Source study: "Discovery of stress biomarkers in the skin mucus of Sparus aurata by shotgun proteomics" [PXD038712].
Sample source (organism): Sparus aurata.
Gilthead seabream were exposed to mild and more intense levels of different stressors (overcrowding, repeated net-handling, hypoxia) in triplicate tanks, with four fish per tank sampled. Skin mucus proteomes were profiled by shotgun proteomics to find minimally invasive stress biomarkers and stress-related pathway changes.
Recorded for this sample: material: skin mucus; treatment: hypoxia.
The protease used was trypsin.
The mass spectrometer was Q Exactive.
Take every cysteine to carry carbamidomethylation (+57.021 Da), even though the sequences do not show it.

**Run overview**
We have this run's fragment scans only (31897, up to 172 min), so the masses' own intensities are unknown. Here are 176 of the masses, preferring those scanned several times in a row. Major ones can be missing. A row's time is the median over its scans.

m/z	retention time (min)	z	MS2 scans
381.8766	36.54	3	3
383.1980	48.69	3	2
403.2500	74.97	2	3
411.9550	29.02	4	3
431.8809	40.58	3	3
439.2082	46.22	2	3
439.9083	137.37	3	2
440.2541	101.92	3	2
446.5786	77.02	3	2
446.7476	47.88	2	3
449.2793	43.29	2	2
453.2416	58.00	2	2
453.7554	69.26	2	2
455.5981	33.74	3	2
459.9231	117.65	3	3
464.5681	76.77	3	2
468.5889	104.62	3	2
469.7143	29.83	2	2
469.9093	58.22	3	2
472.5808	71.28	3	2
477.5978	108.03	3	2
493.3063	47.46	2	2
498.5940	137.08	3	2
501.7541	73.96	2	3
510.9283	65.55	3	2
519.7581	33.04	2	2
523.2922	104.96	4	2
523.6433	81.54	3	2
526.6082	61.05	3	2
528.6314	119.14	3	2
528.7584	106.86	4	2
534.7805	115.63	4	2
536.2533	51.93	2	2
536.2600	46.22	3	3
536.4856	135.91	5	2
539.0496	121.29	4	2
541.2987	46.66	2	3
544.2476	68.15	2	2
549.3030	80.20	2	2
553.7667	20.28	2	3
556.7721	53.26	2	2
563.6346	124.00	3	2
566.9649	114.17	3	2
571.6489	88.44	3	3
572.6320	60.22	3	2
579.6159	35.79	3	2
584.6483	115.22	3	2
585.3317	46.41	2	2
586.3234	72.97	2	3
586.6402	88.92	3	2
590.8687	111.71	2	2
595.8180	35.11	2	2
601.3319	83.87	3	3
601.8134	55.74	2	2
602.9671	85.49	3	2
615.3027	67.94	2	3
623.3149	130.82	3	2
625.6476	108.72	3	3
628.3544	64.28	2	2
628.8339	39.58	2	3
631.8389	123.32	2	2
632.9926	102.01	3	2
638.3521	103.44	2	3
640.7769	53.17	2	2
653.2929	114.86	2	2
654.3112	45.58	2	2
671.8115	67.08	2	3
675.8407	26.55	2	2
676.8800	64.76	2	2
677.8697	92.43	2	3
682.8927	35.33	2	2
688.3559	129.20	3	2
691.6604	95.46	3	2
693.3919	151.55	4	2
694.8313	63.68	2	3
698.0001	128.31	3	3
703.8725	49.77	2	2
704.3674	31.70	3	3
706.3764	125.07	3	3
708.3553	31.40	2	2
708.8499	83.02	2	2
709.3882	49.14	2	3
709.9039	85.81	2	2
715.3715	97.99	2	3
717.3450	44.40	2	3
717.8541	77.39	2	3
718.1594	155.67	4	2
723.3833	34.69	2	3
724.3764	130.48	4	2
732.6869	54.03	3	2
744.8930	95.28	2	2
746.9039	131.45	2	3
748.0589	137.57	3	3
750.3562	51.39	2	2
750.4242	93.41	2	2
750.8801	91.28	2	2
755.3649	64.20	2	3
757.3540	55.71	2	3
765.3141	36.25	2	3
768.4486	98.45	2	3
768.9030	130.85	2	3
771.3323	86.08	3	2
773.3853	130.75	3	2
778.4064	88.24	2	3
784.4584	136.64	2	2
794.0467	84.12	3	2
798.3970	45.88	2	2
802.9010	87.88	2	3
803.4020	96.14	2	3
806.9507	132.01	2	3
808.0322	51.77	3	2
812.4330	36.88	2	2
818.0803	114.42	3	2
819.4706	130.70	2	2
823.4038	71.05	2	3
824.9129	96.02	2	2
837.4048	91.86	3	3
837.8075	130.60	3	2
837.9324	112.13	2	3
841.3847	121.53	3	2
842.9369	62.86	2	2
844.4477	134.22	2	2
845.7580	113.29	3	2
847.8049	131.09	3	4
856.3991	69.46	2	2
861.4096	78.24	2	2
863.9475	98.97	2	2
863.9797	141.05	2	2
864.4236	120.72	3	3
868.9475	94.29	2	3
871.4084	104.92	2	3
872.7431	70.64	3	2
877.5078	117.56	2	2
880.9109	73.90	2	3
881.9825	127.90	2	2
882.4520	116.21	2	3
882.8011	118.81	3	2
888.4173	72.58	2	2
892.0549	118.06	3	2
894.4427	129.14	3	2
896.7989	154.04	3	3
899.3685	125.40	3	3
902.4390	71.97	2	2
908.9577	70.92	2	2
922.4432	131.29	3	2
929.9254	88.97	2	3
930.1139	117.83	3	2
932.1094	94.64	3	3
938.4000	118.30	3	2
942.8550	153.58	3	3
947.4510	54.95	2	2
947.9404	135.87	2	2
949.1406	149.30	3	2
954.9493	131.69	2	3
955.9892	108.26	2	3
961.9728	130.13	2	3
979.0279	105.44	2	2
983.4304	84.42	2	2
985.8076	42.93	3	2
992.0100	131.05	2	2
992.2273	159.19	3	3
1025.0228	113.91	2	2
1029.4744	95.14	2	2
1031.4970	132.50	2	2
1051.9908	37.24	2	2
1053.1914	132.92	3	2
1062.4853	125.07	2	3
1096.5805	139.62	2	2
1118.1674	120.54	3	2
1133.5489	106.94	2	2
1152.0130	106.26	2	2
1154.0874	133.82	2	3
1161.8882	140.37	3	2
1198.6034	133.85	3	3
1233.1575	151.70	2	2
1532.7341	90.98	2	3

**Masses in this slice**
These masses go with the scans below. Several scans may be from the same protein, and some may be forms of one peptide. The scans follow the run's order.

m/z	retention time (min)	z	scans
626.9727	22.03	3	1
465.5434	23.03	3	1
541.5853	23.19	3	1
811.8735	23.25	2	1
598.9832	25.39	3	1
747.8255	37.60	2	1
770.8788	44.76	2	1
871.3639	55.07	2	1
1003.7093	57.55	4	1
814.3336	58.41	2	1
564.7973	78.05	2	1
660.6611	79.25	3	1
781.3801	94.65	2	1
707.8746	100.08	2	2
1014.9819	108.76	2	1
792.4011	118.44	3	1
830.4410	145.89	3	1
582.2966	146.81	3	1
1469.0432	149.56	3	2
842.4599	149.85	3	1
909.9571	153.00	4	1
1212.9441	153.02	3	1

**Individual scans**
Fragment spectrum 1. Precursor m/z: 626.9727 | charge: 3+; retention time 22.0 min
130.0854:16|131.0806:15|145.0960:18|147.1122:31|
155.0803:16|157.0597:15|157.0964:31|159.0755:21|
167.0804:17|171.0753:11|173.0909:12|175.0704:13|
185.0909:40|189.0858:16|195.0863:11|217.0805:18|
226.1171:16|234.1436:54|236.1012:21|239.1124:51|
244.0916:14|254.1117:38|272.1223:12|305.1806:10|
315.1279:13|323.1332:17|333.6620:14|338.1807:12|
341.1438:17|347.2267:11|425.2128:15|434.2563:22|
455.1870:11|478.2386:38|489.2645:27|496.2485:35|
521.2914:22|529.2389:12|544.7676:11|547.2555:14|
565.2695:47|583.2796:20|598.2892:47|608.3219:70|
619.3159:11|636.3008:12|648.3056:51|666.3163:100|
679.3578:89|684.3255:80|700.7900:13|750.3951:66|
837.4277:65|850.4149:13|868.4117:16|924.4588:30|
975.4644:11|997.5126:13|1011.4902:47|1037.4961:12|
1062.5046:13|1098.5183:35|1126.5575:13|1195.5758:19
Candidates:
1) HTVSASTPSSSSAASSSISK | 0.99
Peak annotations: {"y1": 147.1122, "y2": 234.1436, "y3": 347.2267, "y4": 434.2563, "y5": 521.2914, "y6": 608.3219, "y7": 679.3578, "y8": 750.3951, "y9": 837.4277, "y10": 924.4588, "y11": 1011.4902, "y12": 1098.5183, "y13": 1195.5758, "y13^2": 598.2892, "b2": 239.1124, "b3": 338.1807, "b4": 425.2128, "b5": 496.2485, "b6": 583.2796, "b7": 684.3255, "b9": 868.4117, "y1-NH3": 130.0854, "b5-H2O": 478.2386, "b6-H2O": 565.2695, "b7-H2O": 666.3163, "b7-H2O^2": 333.6620, "SA-CO internal": 131.0806, "SS-H2O internal": 157.0597, "PS-CO internal": 157.0964, "SA internal": 159.0755, "PS-H2O internal": 167.0804, "ST-H2O internal": 171.0753, "SS internal": 175.0704, "PS internal": 185.0909, "ST internal": 189.0858, "PSS-H2O internal": 254.1117, "PSS internal": 272.1223}

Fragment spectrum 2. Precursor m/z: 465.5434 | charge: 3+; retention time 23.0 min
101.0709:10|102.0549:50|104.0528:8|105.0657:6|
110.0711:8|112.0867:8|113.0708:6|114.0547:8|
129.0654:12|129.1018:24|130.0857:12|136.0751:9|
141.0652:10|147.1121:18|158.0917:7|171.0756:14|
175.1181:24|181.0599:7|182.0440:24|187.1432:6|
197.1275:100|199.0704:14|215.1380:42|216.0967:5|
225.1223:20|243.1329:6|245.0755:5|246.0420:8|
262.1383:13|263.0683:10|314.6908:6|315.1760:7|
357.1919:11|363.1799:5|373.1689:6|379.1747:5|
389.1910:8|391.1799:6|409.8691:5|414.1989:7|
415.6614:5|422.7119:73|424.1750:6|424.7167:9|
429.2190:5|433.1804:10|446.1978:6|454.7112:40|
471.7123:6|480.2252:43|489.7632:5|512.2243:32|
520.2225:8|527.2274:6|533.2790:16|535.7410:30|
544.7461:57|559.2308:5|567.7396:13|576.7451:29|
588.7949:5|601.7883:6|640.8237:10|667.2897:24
Candidates:
1) ELEDMRQNGM(+15.99)R | 0.80
2) ELEDM(+15.99)RQNGMR | 0.15
The peaks do not settle the modification site.
Peak annotations (first sequence): {"y1": 175.1181, "y3": 379.1747, "y6^2": 389.1910, "y7^2": 454.7112, "y8^2": 512.2243, "y9^2": 576.7451, "b2": 243.1329, "y1-NH3": 158.0917, "y3-CH4SO": 315.1760, "y4-CH4SO": 429.2190, "y6-CH4SO^2": 357.1919, "y7-CH4SO^2": 422.7119, "y7-NH3^2": 446.1978, "y8-CH4SO^2": 480.2252, "y9-CH4SO^2": 544.7461, "y9-H2O^2": 567.7396, "b2-H2O": 225.1223, "a1": 102.0549, "a2": 215.1380, "imm(Q)": 101.0709, "imm(M)": 104.0528, "imm(R-NH3)": 112.0867}

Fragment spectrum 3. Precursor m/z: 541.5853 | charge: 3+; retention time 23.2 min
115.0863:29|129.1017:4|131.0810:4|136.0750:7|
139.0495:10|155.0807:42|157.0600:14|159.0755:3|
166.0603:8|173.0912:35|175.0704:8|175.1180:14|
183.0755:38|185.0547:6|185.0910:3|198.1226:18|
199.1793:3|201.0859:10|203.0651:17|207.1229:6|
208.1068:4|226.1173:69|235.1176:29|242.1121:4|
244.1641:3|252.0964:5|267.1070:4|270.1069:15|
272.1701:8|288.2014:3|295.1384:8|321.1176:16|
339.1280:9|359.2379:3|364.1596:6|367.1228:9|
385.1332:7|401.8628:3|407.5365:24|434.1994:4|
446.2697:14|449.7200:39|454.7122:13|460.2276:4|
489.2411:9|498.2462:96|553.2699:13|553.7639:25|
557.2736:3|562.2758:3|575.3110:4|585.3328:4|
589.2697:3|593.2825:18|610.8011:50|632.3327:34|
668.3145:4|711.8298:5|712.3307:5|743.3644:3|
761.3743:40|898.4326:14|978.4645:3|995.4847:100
Candidates:
1) EASDPQPHEGESALR | 0.99
Peak annotations: {"y1": 175.1180, "y2": 288.2014, "y3": 359.2379, "y4": 446.2697, "y5": 575.3110, "y6": 632.3327, "y7": 761.3743, "y8": 898.4326, "y8^2": 449.7200, "y9": 995.4847, "y9^2": 498.2462, "y10^2": 562.2758, "y11^2": 610.8011, "y12^2": 668.3145, "y13^2": 711.8298, "b2": 201.0859, "y7-H2O": 743.3644, "y9-NH3": 978.4645, "y9-H2O^2": 489.2411, "y10-H2O^2": 553.2699, "y10-NH3^2": 553.7639, "b2-H2O": 183.0755, "b3-H2O": 270.1069, "b4-H2O": 385.1332, "a2": 173.0912, "AS-CO internal": 131.0810, "AS internal": 159.0755, "SD-CO internal": 175.0704, "SD-H2O internal": 185.0547, "PQ-CO internal": 198.1226, "SD internal": 203.0651, "PH-CO internal": 207.1229, "PQ internal": 226.1173, "PH internal": 235.1176, "HE internal": 267.1070, "PHE internal": 364.1596, "PQPH internal": 460.2276, "PQPHE internal": 589.2697, "y13^2 13C": 712.3307}

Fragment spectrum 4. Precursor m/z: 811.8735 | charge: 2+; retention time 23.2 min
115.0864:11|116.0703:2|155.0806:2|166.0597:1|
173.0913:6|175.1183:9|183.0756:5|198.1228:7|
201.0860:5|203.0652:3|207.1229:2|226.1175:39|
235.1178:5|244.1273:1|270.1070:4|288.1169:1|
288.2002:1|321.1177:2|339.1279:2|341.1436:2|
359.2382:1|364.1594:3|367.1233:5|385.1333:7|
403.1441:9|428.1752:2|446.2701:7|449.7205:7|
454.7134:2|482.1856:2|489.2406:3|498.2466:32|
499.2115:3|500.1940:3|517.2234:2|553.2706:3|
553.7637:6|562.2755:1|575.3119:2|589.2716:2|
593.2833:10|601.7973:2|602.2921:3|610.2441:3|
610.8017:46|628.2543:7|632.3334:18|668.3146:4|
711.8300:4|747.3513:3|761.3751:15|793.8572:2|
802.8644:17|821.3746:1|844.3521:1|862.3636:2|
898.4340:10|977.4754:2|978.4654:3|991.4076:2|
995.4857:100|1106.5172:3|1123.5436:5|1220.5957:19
Same neutral mass as scan 3, in a different charge state and at about the same time. Recurring here: that scan's y8, y8^2, y9, y9^2, y10^2, y11^2, y12^2 and y13^2.
Candidates:
1) EASDPQPHEGESALR | 0.99
Peak annotations: {"y1": 175.1183, "y2": 288.2002, "y3": 359.2382, "y4": 446.2701, "y5": 575.3119, "y6": 632.3334, "y7": 761.3751, "y8": 898.4340, "y8^2": 449.7205, "y9": 995.4857, "y9^2": 498.2466, "y10": 1123.5436, "y10^2": 562.2755, "y11": 1220.5957, "y11^2": 610.8017, "y12^2": 668.3146, "y13^2": 711.8300, "y14^2": 747.3513, "b2": 201.0860, "b3": 288.1169, "b4": 403.1441, "b5": 500.1940, "b6": 628.2543, "b8": 862.3636, "b9": 991.4076, "y9-H2O": 977.4754, "y9-NH3": 978.4654, "y9-H2O^2": 489.2406, "y10-NH3": 1106.5172, "y10-H2O^2": 553.2706, "y10-NH3^2": 553.7637, "y11-H2O^2": 601.7973, "y11-NH3^2": 602.2921, "b2-H2O": 183.0756, "b3-H2O": 270.1070, "b4-H2O": 385.1333, "b5-H2O": 482.1856, "b6-H2O": 610.2441, "b8-H2O": 844.3521, "a2": 173.0913, "p-H2O^2": 802.8644, "PQ-CO internal": 198.1228, "SD internal": 203.0652, "PH-CO internal": 207.1229, "PQ internal": 226.1175, "PH internal": 235.1178, "DPQ internal": 341.1436, "PHE internal": 364.1594, "SDPQ internal": 428.1752, "PQPHE internal": 589.2716}

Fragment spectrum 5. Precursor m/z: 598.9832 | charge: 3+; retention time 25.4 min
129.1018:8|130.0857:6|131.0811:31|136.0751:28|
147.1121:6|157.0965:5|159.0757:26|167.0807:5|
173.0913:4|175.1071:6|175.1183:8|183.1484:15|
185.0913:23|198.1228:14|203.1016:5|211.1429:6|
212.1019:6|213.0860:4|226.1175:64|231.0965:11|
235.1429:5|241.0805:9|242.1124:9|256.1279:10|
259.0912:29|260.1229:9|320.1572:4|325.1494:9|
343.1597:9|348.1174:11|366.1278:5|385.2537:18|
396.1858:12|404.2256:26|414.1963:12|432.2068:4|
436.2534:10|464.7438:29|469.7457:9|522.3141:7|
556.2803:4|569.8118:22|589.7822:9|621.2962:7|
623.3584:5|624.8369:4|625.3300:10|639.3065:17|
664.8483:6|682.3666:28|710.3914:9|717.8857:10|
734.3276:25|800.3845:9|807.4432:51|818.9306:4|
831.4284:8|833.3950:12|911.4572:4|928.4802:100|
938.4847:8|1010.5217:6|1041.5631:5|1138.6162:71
Candidates:
1) SATTAPQPLPSTNRPEK | 0.99
Peak annotations: {"y1": 147.1121, "y7": 831.4284, "y8": 928.4802, "y8^2": 464.7438, "y9": 1041.5631, "y10": 1138.6162, "y10^2": 569.8118, "y12^2": 682.3666, "y13^2": 717.8857, "y15^2": 818.9306, "b2": 159.0757, "b3": 260.1229, "b5": 432.2068, "y1-H2O": 129.1018, "y1-NH3": 130.0857, "y8-NH3": 911.4572, "y11-H2O^2": 624.8369, "b3-H2O": 242.1124, "b4-H2O": 343.1597, "b5-H2O": 414.1963, "b7-H2O": 639.3065, "a2": 131.0811, "PS-CO internal": 157.0965, "PS-H2O internal": 167.0807, "AT internal": 173.0913, "TT-CO internal": 175.1071, "PL-CO internal": 183.1484, "PS internal": 185.0913, "PQ-CO internal": 198.1228, "TT internal": 203.1016, "PL internal": 211.1429, "PQ internal": 226.1175, "PQPL internal": 436.2534, "PSTNR internal": 556.2803}

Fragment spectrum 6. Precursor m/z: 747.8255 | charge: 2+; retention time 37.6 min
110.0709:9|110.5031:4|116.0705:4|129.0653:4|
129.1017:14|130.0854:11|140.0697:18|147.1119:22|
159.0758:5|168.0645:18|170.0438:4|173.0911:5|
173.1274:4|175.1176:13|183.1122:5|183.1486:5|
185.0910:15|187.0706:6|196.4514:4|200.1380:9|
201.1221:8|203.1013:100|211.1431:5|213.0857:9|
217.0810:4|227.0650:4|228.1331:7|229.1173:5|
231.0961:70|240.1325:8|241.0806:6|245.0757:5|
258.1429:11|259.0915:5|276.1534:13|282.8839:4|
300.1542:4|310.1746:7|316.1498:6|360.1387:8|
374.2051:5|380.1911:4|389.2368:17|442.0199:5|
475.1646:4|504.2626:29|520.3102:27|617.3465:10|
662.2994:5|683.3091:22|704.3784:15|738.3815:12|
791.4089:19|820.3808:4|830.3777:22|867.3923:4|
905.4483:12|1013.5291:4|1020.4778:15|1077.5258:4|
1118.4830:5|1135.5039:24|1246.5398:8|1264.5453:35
Candidates:
1) TEEDDNSSIDLEK | 0.99
Peak annotations: {"y1": 147.1119, "y2": 276.1534, "y3": 389.2368, "y4": 504.2626, "y5": 617.3465, "y6": 704.3784, "y7": 791.4089, "y8": 905.4483, "y9": 1020.4778, "y10": 1135.5039, "y11": 1264.5453, "b2": 231.0961, "b3": 360.1387, "b4": 475.1646, "y1-H2O": 129.1017, "y1-NH3": 130.0854, "y2-H2O": 258.1429, "y10-NH3": 1118.4830, "y11-H2O": 1246.5398, "b2-H2O": 213.0857, "a2": 203.1013, "SI-CO internal": 173.1274, "SI-H2O internal": 183.1122, "SI internal": 201.1221, "ED-CO internal": 217.0810, "ED-H2O internal": 227.0650, "ID internal": 229.1173, "EE-H2O internal": 241.0806, "ED internal": 245.0757, "EE internal": 259.0915, "SID internal": 316.1498}

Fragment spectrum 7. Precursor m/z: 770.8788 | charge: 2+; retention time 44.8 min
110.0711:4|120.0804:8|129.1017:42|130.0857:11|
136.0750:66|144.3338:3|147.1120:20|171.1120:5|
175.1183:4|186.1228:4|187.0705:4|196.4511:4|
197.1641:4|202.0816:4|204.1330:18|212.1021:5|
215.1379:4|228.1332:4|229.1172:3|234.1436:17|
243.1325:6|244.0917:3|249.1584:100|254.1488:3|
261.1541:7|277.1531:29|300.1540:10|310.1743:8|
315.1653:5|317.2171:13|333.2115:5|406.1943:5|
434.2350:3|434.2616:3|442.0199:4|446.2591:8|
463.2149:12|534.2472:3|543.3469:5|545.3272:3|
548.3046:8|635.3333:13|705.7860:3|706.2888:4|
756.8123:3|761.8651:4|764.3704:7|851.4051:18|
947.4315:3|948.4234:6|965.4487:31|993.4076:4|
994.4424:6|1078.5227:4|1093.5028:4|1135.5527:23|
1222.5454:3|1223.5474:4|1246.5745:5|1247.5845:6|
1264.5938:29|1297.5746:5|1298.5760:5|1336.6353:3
Candidates:
1) YIEGLNSESNTVSK | 0.99
Peak annotations: {"y1": 147.1120, "y2": 234.1436, "y3": 333.2115, "y4": 434.2616, "y5": 548.3046, "y6": 635.3333, "y7": 764.3704, "y8": 851.4051, "y9": 965.4487, "y10": 1078.5227, "y11": 1135.5527, "y12": 1264.5938, "b2": 277.1531, "b3": 406.1943, "b4": 463.2149, "y1-H2O": 129.1017, "y1-NH3": 130.0857, "y9-H2O": 947.4315, "y9-NH3": 948.4234, "y12-H2O": 1246.5745, "a2": 249.1584, "p-H2O^2": 761.8651, "GL internal": 171.1120, "EG internal": 187.0705, "NS internal": 202.0816, "IE-CO internal": 215.1379, "LN internal": 228.1332, "IE internal": 243.1325, "IEG internal": 300.1540, "LNS internal": 315.1653, "imm(Y)": 136.0750, "y12-H2O 13C": 1247.5845}

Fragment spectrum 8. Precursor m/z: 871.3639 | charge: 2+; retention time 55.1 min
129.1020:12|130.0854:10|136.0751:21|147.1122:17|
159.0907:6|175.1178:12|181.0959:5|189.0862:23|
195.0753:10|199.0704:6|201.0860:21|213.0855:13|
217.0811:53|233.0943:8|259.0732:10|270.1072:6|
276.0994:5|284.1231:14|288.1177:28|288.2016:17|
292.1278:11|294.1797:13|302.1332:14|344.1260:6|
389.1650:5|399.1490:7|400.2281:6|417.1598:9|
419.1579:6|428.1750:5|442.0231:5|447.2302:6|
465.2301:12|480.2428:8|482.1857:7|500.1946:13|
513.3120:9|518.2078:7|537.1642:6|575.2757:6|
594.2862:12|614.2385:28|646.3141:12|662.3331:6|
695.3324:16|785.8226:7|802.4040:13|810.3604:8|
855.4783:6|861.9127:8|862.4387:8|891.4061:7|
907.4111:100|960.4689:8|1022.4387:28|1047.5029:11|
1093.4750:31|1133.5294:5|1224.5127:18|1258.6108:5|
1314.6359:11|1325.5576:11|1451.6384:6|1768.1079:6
Candidates:
1) SEAETMADPDTNADFK | 0.99
Peak annotations: {"y1": 147.1122, "y2": 294.1797, "y4": 480.2428, "y5": 594.2862, "y6": 695.3324, "y7": 810.3604, "y8": 907.4111, "y9": 1022.4387, "y10": 1093.4750, "y11": 1224.5127, "y12": 1325.5576, "b2": 217.0811, "b3": 288.1177, "b4": 417.1598, "b5": 518.2078, "y1-H2O": 129.1020, "y1-NH3": 130.0854, "b2-H2O": 199.0704, "b3-H2O": 270.1072, "b4-H2O": 399.1490, "b5-H2O": 500.1946, "a2": 189.0862, "a4": 389.1650, "EA internal": 201.0860, "DP internal": 213.0855, "TM internal": 233.0943, "ADP internal": 284.1231, "AET internal": 302.1332, "TMAD internal": 419.1579, "PDTN internal": 428.1750, "PDTNAD internal": 614.2385}

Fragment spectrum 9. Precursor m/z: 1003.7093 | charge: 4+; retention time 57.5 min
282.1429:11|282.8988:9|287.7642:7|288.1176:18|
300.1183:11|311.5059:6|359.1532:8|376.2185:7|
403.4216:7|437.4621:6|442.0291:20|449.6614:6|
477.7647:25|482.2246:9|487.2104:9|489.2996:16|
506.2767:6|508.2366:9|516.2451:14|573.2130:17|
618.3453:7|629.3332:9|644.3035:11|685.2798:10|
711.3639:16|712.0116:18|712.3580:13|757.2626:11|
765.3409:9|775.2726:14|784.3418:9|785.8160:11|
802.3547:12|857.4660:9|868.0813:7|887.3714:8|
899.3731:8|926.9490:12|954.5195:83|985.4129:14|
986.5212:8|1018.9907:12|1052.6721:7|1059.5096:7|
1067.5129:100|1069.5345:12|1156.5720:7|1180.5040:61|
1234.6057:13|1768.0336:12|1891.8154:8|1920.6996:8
Candidates: no reliable match

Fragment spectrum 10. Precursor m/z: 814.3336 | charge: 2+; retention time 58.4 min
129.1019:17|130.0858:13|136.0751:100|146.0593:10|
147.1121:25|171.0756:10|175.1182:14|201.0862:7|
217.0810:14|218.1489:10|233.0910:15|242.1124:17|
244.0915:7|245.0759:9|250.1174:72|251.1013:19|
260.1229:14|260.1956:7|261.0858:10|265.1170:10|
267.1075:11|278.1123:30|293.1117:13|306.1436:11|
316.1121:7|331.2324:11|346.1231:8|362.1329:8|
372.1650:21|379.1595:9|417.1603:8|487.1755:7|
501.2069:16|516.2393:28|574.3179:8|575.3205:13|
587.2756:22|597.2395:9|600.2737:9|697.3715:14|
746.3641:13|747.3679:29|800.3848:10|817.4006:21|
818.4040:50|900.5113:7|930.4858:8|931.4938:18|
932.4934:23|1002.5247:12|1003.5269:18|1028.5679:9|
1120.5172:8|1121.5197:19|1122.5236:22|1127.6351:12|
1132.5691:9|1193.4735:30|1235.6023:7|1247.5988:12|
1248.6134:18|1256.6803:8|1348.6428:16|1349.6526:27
Candidates:
1) DYTSDDMNVAPEDR | 0.90
Peak annotations: {"y1": 175.1182, "y4": 516.2393, "y5": 587.2756, "y7": 800.3848, "b2-H2O": 261.0858, "b3-H2O": 362.1329, "a2": 251.1013, "imm(Y)": 136.0751}

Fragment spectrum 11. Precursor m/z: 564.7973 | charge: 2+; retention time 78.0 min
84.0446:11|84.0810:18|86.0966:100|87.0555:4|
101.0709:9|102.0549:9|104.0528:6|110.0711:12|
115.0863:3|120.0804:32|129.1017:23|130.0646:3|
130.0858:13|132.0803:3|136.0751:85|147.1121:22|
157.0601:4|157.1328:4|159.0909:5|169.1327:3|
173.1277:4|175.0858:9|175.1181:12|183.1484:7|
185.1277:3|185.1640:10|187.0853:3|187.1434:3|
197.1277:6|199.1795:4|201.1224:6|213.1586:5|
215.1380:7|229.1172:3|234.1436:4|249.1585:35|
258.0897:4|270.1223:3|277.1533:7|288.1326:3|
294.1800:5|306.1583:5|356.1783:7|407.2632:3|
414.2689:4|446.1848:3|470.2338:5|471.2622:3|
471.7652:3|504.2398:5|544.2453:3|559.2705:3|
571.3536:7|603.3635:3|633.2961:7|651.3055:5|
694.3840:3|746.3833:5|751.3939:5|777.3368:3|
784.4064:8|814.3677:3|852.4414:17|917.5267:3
Candidates:
1) YLTSEQLFK | 0.90
Peak annotations: {"y1": 147.1121, "y2": 294.1800, "y3": 407.2632, "y6": 751.3939, "y7": 852.4414, "b2": 277.1533, "y1-H2O": 129.1017, "y1-NH3": 130.0858, "a2": 249.1585, "LT-CO internal": 187.1434, "LT-H2O internal": 197.1277, "LT internal": 215.1380, "TSEQ internal": 446.1848, "imm(E-H2O)": 84.0446, "imm(K-NH3)": 84.0810, "imm(L/I)": 86.0966, "imm(Q)": 101.0709, "imm(E)": 102.0549, "imm(F)": 120.0804, "imm(Y)": 136.0751}

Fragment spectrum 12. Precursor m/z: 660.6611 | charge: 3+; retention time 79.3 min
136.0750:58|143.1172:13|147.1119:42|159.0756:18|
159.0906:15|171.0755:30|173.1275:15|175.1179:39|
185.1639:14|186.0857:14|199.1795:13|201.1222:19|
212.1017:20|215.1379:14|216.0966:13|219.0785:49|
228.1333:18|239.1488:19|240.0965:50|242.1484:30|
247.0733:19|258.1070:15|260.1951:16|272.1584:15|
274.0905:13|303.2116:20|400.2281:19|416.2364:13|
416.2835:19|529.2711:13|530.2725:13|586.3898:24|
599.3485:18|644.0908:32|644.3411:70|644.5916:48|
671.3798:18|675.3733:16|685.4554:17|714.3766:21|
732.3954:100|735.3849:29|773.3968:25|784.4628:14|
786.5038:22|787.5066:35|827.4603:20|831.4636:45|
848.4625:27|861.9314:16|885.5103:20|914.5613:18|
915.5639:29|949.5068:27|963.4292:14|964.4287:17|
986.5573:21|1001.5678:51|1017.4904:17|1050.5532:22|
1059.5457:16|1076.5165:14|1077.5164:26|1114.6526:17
Candidates:
1) EQSNDEYLGLVGGTVDRK | 0.90
Peak annotations: {"y1": 147.1119, "y2": 303.2116, "y6": 675.3733, "y7": 732.3954, "y8": 831.4636, "y8^2": 416.2364, "y10": 1001.5678, "y11": 1114.6526, "y16^2": 861.9314, "b2": 258.1070, "y3-H2O": 400.2281, "b2-H2O": 240.0965, "GGT internal": 216.0966, "imm(Y)": 136.0750}

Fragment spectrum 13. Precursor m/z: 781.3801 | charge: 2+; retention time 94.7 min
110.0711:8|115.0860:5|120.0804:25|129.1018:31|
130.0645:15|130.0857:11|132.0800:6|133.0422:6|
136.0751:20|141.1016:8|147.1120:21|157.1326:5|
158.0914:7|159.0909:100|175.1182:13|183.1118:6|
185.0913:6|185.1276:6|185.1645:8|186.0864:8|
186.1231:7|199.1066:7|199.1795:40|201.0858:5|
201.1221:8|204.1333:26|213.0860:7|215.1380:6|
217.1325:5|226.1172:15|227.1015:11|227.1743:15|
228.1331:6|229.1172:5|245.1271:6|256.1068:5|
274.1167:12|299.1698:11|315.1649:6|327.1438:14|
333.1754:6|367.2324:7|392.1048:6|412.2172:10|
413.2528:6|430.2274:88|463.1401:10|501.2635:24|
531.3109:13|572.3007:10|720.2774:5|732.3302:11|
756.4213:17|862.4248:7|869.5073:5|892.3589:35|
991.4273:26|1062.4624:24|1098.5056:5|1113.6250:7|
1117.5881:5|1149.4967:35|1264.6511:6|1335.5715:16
Candidates:
1) LLWSAVCCAAPEGK | 0.99
Peak annotations: {"y1": 147.1120, "y2": 204.1333, "y3": 333.1754, "y4": 430.2274, "y5": 501.2635, "y6": 572.3007, "y7": 732.3302, "y8": 892.3589, "y9": 991.4273, "y10": 1062.4624, "y11": 1149.4967, "y12": 1335.5715, "b2": 227.1743, "b3": 413.2528, "y1-H2O": 129.1018, "y1-NH3": 130.0857, "y2-H2O": 186.1231, "y3-H2O": 315.1649, "y4-H2O": 412.2172, "a2": 199.1795, "PE-CO internal": 199.1066, "PE internal": 227.1015, "WS-H2O internal": 256.1068, "WS internal": 274.1167, "CCA internal": 392.1048, "CCAA internal": 463.1401, "imm(C(cam))": 133.0422, "imm(W)": 159.0909}
Probable co-eluting peptide: GSVNKPQCEINPFLPQPSSLK (3+, m/z 780.74): y5 531.3109, y7 756.4213, y8 869.5073, y10 1113.6250

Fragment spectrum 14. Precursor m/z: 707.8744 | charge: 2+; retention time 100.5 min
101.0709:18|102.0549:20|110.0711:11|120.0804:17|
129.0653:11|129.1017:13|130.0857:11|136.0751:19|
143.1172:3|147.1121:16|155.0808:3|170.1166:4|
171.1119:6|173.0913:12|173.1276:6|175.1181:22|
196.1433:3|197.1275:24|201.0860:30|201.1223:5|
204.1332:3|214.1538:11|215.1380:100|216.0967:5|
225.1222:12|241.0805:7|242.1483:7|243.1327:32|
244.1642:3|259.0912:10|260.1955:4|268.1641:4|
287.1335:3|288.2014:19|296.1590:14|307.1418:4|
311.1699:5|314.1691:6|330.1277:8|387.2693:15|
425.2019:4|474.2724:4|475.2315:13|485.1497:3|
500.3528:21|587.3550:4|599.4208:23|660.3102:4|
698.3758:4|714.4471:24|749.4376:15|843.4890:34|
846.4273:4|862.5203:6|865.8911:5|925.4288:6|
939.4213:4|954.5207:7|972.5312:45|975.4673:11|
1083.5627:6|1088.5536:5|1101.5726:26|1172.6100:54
Candidates: no reliable match

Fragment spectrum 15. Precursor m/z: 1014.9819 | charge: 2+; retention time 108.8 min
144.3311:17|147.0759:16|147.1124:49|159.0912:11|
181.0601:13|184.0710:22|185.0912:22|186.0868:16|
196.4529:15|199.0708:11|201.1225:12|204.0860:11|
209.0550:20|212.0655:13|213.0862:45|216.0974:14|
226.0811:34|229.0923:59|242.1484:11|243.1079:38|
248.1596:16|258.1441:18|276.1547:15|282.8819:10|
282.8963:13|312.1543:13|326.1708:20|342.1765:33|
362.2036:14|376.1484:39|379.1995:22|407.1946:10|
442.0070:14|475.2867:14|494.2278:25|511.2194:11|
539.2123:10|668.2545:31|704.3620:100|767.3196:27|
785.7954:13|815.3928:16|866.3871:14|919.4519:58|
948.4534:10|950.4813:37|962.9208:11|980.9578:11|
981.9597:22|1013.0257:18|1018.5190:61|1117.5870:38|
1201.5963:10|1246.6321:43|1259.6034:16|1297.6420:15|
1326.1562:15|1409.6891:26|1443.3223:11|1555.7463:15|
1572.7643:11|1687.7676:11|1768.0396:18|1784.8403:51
Candidates:
1) NQPDYYEVVSQPIDMTK as its M+2 isotope | 0.99
Peak annotations: {"y1": 147.1124, "y2": 248.1596, "y3": 379.1995, "y4": 494.2278, "y6": 704.3620, "y8": 919.4519, "y9": 1018.5190, "y10": 1117.5870, "y11": 1246.6321, "y12": 1409.6891, "y13": 1572.7643, "y14": 1687.7676, "y15": 1784.8403, "b2": 243.1079, "y7-NH3": 815.3928, "b2-NH3": 226.0811, "PD-CO internal": 185.0912, "PD internal": 213.0862, "SQ internal": 216.0974, "PID internal": 326.1708, "PDY internal": 376.1484, "PDYY internal": 539.2123, "PDYYE internal": 668.2545, "PDYYEV internal": 767.3196}

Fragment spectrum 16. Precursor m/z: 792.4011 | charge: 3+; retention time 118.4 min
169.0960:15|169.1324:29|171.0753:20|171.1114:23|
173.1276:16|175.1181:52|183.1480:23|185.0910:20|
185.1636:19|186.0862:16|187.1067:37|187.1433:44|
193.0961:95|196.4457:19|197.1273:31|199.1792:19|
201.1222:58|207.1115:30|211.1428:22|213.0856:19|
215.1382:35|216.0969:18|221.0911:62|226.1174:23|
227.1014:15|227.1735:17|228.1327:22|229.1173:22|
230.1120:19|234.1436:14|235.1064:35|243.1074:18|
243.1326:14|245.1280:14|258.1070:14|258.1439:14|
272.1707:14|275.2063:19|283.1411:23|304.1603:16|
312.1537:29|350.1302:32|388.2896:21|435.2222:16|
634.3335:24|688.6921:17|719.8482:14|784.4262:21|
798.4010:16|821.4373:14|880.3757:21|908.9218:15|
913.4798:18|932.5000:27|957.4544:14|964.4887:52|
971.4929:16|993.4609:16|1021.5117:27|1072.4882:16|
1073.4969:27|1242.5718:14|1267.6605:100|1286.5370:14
Candidates:
1) GYLTDLNSMIPTHGGDISDIKK | 0.90
Peak annotations: {"y2": 275.2063, "y3": 388.2896, "y9": 932.5000, "y12": 1267.6605, "y12^2": 634.3335, "y17^2": 913.4798, "y19^2": 1021.5117, "b2": 221.0911, "b4": 435.2222, "a2": 193.0961}

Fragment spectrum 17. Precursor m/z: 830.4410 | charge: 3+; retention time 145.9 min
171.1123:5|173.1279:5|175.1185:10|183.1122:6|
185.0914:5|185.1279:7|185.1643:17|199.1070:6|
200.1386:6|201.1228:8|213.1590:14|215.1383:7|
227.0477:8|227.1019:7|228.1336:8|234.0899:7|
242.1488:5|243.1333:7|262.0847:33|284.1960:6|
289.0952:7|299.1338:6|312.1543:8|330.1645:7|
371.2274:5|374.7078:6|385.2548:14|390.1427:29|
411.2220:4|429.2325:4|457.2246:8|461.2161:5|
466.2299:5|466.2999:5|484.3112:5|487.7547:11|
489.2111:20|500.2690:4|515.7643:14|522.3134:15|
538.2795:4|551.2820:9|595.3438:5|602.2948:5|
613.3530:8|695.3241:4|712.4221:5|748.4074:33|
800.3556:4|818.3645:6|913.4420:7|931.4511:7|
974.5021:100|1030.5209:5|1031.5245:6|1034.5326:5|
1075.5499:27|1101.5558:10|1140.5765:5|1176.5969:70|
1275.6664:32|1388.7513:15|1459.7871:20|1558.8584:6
Candidates:
1) TCQVIESLVALVTTPEPEHPLR | 0.99
Peak annotations: {"y1": 175.1185, "y3": 385.2548, "y4": 522.3134, "y6": 748.4074, "y6^2": 374.7078, "y8": 974.5021, "y8^2": 487.7547, "y9": 1075.5499, "y9^2": 538.2795, "y10": 1176.5969, "y11": 1275.6664, "y12": 1388.7513, "y13": 1459.7871, "y14": 1558.8584, "b2": 262.0847, "b3": 390.1427, "b4": 489.2111, "b5": 602.2948, "b7": 818.3645, "b8": 931.4511, "b9": 1030.5209, "b10": 1101.5558, "b7-H2O": 800.3556, "b8-H2O": 913.4420, "a2": 234.0899, "a4": 461.2161, "VA internal": 171.1123, "SL-CO internal": 173.1279, "SL-H2O internal": 183.1122, "AL internal": 185.1279, "VI-CO internal": 185.1643, "TP internal": 199.1070, "QV-CO internal": 200.1386, "SL internal": 201.1228, "VI internal": 213.1590, "IE-CO internal": 215.1383, "PE internal": 227.1019, "QV internal": 228.1336, "IE internal": 243.1333, "LVA internal": 284.1960, "CQ internal": 289.0952, "IES-H2O internal": 312.1543, "IES internal": 330.1645, "SLVA internal": 371.2274, "VIES internal": 429.2325, "b9 13C": 1031.5245}

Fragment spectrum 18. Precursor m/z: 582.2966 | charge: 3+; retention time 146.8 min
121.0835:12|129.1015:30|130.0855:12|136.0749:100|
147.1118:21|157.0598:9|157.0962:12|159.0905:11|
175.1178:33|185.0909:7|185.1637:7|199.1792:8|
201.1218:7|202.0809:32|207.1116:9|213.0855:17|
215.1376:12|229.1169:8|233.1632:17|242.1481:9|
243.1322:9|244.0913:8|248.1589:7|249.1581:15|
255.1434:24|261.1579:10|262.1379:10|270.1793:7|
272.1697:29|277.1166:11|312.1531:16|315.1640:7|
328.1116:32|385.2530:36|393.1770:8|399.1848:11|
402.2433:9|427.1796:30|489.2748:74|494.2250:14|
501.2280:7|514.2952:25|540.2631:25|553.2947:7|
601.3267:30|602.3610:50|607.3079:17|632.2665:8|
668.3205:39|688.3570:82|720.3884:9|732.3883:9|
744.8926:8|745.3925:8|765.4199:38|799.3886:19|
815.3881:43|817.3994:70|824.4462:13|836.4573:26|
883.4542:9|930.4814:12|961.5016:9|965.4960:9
Candidates:
1) DPDVLQFLESSELPR | 0.99
Peak annotations: {"y1": 175.1178, "y2": 272.1697, "y3": 385.2530, "y4": 514.2952, "y5": 601.3267, "y6": 688.3570, "y7": 817.3994, "y8": 930.4814, "b2": 213.0855, "b3": 328.1116, "b4": 427.1796, "b5": 540.2631, "b6": 668.3205, "b7": 815.3881, "y2-NH3": 255.1434, "y7-H2O": 799.3886, "a2": 185.0909, "a4": 399.1848, "LE-CO internal": 215.1376, "FL-CO internal": 233.1632, "LQ internal": 242.1481, "LE internal": 243.1322, "FL internal": 261.1579, "PDV internal": 312.1531, "PDVLQ internal": 553.2947}

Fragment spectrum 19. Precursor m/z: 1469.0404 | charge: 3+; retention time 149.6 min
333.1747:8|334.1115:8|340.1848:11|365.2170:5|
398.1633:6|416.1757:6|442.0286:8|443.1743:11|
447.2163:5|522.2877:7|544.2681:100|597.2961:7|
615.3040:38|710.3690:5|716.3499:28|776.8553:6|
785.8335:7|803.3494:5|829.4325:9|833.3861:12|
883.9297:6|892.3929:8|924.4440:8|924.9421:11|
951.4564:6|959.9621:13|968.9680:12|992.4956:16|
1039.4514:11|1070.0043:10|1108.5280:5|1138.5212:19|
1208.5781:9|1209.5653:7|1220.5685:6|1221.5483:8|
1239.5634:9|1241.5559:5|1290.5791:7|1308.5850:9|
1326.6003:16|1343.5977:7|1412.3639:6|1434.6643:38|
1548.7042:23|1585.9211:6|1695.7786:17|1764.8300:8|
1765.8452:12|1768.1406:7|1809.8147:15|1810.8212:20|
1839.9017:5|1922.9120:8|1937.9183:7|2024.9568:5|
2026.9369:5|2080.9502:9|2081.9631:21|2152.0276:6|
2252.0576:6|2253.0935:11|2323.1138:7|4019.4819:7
Candidates: no reliable match

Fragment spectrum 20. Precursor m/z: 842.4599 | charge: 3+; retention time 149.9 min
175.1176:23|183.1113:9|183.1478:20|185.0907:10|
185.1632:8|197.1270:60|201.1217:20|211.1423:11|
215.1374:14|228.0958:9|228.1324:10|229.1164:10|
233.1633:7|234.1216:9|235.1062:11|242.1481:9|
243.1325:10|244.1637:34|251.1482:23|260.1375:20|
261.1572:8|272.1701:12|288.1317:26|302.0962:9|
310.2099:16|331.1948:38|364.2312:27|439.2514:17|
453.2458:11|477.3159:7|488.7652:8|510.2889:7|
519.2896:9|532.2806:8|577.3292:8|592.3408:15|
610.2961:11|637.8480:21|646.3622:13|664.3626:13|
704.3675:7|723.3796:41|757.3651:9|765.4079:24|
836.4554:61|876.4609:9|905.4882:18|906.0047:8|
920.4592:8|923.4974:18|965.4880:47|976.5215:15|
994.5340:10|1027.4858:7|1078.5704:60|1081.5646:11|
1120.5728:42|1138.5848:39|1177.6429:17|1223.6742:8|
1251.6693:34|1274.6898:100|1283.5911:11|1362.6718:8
Candidates:
1) IHLIDMLSASGLPVIEATSFVSPK | 0.99
Peak annotations: {"y2": 244.1637, "y3": 331.1948, "y5": 577.3292, "y6": 664.3626, "y7": 765.4079, "y9": 965.4880, "y10": 1078.5704, "y11": 1177.6429, "y12": 1274.6898, "y12^2": 637.8480, "b2": 251.1482, "b3": 364.2312, "b4": 477.3159, "b5": 592.3408, "b6": 723.3796, "b8": 923.4974, "b9": 994.5340, "b10": 1081.5646, "b11": 1138.5848, "b12": 1251.6693, "b8-H2O": 905.4882, "b8-H2O^2": 453.2458, "b9-H2O": 976.5215, "b9-H2O^2": 488.7652, "b10-H2O^2": 532.2806, "b11-H2O": 1120.5728, "a12": 1223.6742, "LS-H2O internal": 183.1113, "LP-CO internal": 183.1478, "SP internal": 185.0907, "PV internal": 197.1270, "LS internal": 201.1217, "LP internal": 211.1423, "IE-CO internal": 215.1374, "ID internal": 229.1164, "SF internal": 235.1062, "IE internal": 243.1325, "LPV internal": 310.2099, "PVIE internal": 439.2514, "PVIEA internal": 510.2889}

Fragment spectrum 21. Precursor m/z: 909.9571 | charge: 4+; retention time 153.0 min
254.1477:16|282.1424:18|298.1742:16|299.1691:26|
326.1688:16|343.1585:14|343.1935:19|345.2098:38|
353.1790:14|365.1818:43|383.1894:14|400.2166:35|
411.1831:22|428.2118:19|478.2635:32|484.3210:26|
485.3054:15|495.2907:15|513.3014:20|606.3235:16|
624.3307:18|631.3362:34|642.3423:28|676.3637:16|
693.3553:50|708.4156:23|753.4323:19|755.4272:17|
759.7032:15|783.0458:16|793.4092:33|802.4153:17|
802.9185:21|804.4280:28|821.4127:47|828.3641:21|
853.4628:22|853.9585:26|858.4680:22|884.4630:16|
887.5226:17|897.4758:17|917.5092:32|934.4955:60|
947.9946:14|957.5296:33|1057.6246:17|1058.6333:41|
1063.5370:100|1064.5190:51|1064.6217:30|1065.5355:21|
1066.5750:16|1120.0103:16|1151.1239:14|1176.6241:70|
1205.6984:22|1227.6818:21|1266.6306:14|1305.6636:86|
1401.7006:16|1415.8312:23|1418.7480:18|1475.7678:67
Candidates:
1) GAVDPSDSVPPTDSLLQHWDSTVTTLIQMSITPK | 0.60
2) none of these | 0.40
Peak annotations: {"y3": 345.2098, "y6": 676.3637, "y7": 804.4280, "y8": 917.5092, "b4": 343.1585, "b9": 828.3641}

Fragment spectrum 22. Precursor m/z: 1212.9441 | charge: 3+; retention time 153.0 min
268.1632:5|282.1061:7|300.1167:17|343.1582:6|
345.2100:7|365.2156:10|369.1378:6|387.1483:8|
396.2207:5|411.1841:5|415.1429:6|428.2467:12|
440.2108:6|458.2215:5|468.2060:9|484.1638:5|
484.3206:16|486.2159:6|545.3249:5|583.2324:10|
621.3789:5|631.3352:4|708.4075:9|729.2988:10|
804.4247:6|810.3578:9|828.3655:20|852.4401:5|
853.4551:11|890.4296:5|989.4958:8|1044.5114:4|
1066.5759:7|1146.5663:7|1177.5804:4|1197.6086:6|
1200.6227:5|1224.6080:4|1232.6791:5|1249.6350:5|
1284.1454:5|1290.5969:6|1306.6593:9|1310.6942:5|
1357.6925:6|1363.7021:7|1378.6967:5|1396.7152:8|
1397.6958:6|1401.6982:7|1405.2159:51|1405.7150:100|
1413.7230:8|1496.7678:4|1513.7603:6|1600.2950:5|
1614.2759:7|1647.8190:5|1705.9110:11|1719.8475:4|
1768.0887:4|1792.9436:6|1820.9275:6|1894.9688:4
Candidates:
1) GAVDPSDSVPPTDSLLQHWDSTVTTLIQMSITPK | 0.90
Peak annotations: {"y3": 345.2100, "y5": 545.3249, "y7": 804.4247, "y11": 1232.6791, "y16": 1820.9275, "y25^2": 1405.2159, "y30^2": 1647.8190, "b4": 343.1582, "b5": 440.2108, "b8": 729.2988, "b9": 828.3655, "b9-H2O": 810.3578, "DPS-H2O internal": 282.1061, "DPS internal": 300.1167, "PSDS internal": 387.1483, "PPTD internal": 411.1841, "DPSD internal": 415.1429, "PSDSV internal": 486.2159, "y25^2 13C": 1405.7150}

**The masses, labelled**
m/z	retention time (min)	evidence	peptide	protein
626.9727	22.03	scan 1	HTVSASTPSSSSAASSSISK	PIK3C2A
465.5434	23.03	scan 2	ELEDMRQNGM(+15.99)R (site uncertain)	ube2l3a
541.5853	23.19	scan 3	EASDPQPHEGESALR	capza1a
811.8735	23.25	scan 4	EASDPQPHEGESALR	capza1a
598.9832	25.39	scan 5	SATTAPQPLPSTNRPEK	PIK3C2A
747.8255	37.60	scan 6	TEEDDNSSIDLEK	PIK3C2A
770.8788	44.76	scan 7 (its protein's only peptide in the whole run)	YIEGLNSESNTVSK	pbrm1l (rests on one peptide)
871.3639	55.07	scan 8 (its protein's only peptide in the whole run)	SEAETMADPDTNADFK	sacs2 (rests on one peptide)
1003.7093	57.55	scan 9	unassigned	-
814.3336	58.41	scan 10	DYTSDDMNVAPEDR	ARFGEF1
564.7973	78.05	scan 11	YLTSEQLFK	ARFGEF1
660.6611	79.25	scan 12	EQSNDEYLGLVGGTVDRK	ARFGEF1
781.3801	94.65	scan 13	LLWSAVCCAAPEGK	si:ch73-54f23.2
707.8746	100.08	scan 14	unassigned	-
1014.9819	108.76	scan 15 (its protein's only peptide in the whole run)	NQPDYYEVVSQPIDMTK as its M+2 isotope	pbrm1l (rests on one peptide)
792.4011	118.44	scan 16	GYLTDLNSMIPTHGGDISDIKK	PRPF6
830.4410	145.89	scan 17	TCQVIESLVALVTTPEPEHPLR	ube2l3a
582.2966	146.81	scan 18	DPDVLQFLESSELPR	SNX2
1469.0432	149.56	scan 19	unassigned	-
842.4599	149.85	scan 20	IHLIDMLSASGLPVIEATSFVSPK	HMGCL
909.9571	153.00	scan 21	GAVDPSDSVPPTDSLLQHWDSTVTTLIQMSITPK (uncertain)	si:ch73-54f23.2, if the peptide is right
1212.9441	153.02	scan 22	GAVDPSDSVPPTDSLLQHWDSTVTTLIQMSITPK	si:ch73-54f23.2

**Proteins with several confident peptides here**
- Scans 1, 5 and 6: 3 peptides of Phosphatidylinositol 4-phosphate 3-kinase C2 domain-containing subunit alpha (PIK3C2A, A0A671YHS2). These scans cover residues 43-62, 68-84 and 552-564 of its 1728 residues.
- Scans 2 and 17: 2 peptides of E2 ubiquitin-conjugating enzyme (ube2l3a, A0A671TQB6). These scans cover residues 10-20 and 101-122 of its 154 residues.
- Scans 7 and 15: 2 peptides of Protein polybromo-1 (pbrm1l, A0A671VR53). These scans cover residues 103-119 and 1594-1607 of its 1667 residues.
- Scans 10, 11 and 12: 3 peptides of ARF guanine nucleotide exchange factor 1 (ARFGEF1, A0A671YJR3). These scans cover residues 1047-1064, 1323-1336 and 1630-1638 of its 1825 residues.
- Scans 13 and 22: 2 peptides of INO80 complex subunit E (si:ch73-54f23.2, A0A671YJC8). These scans cover residues 116-149 and 180-193 of its 508 residues. Scan 21 may belong here too.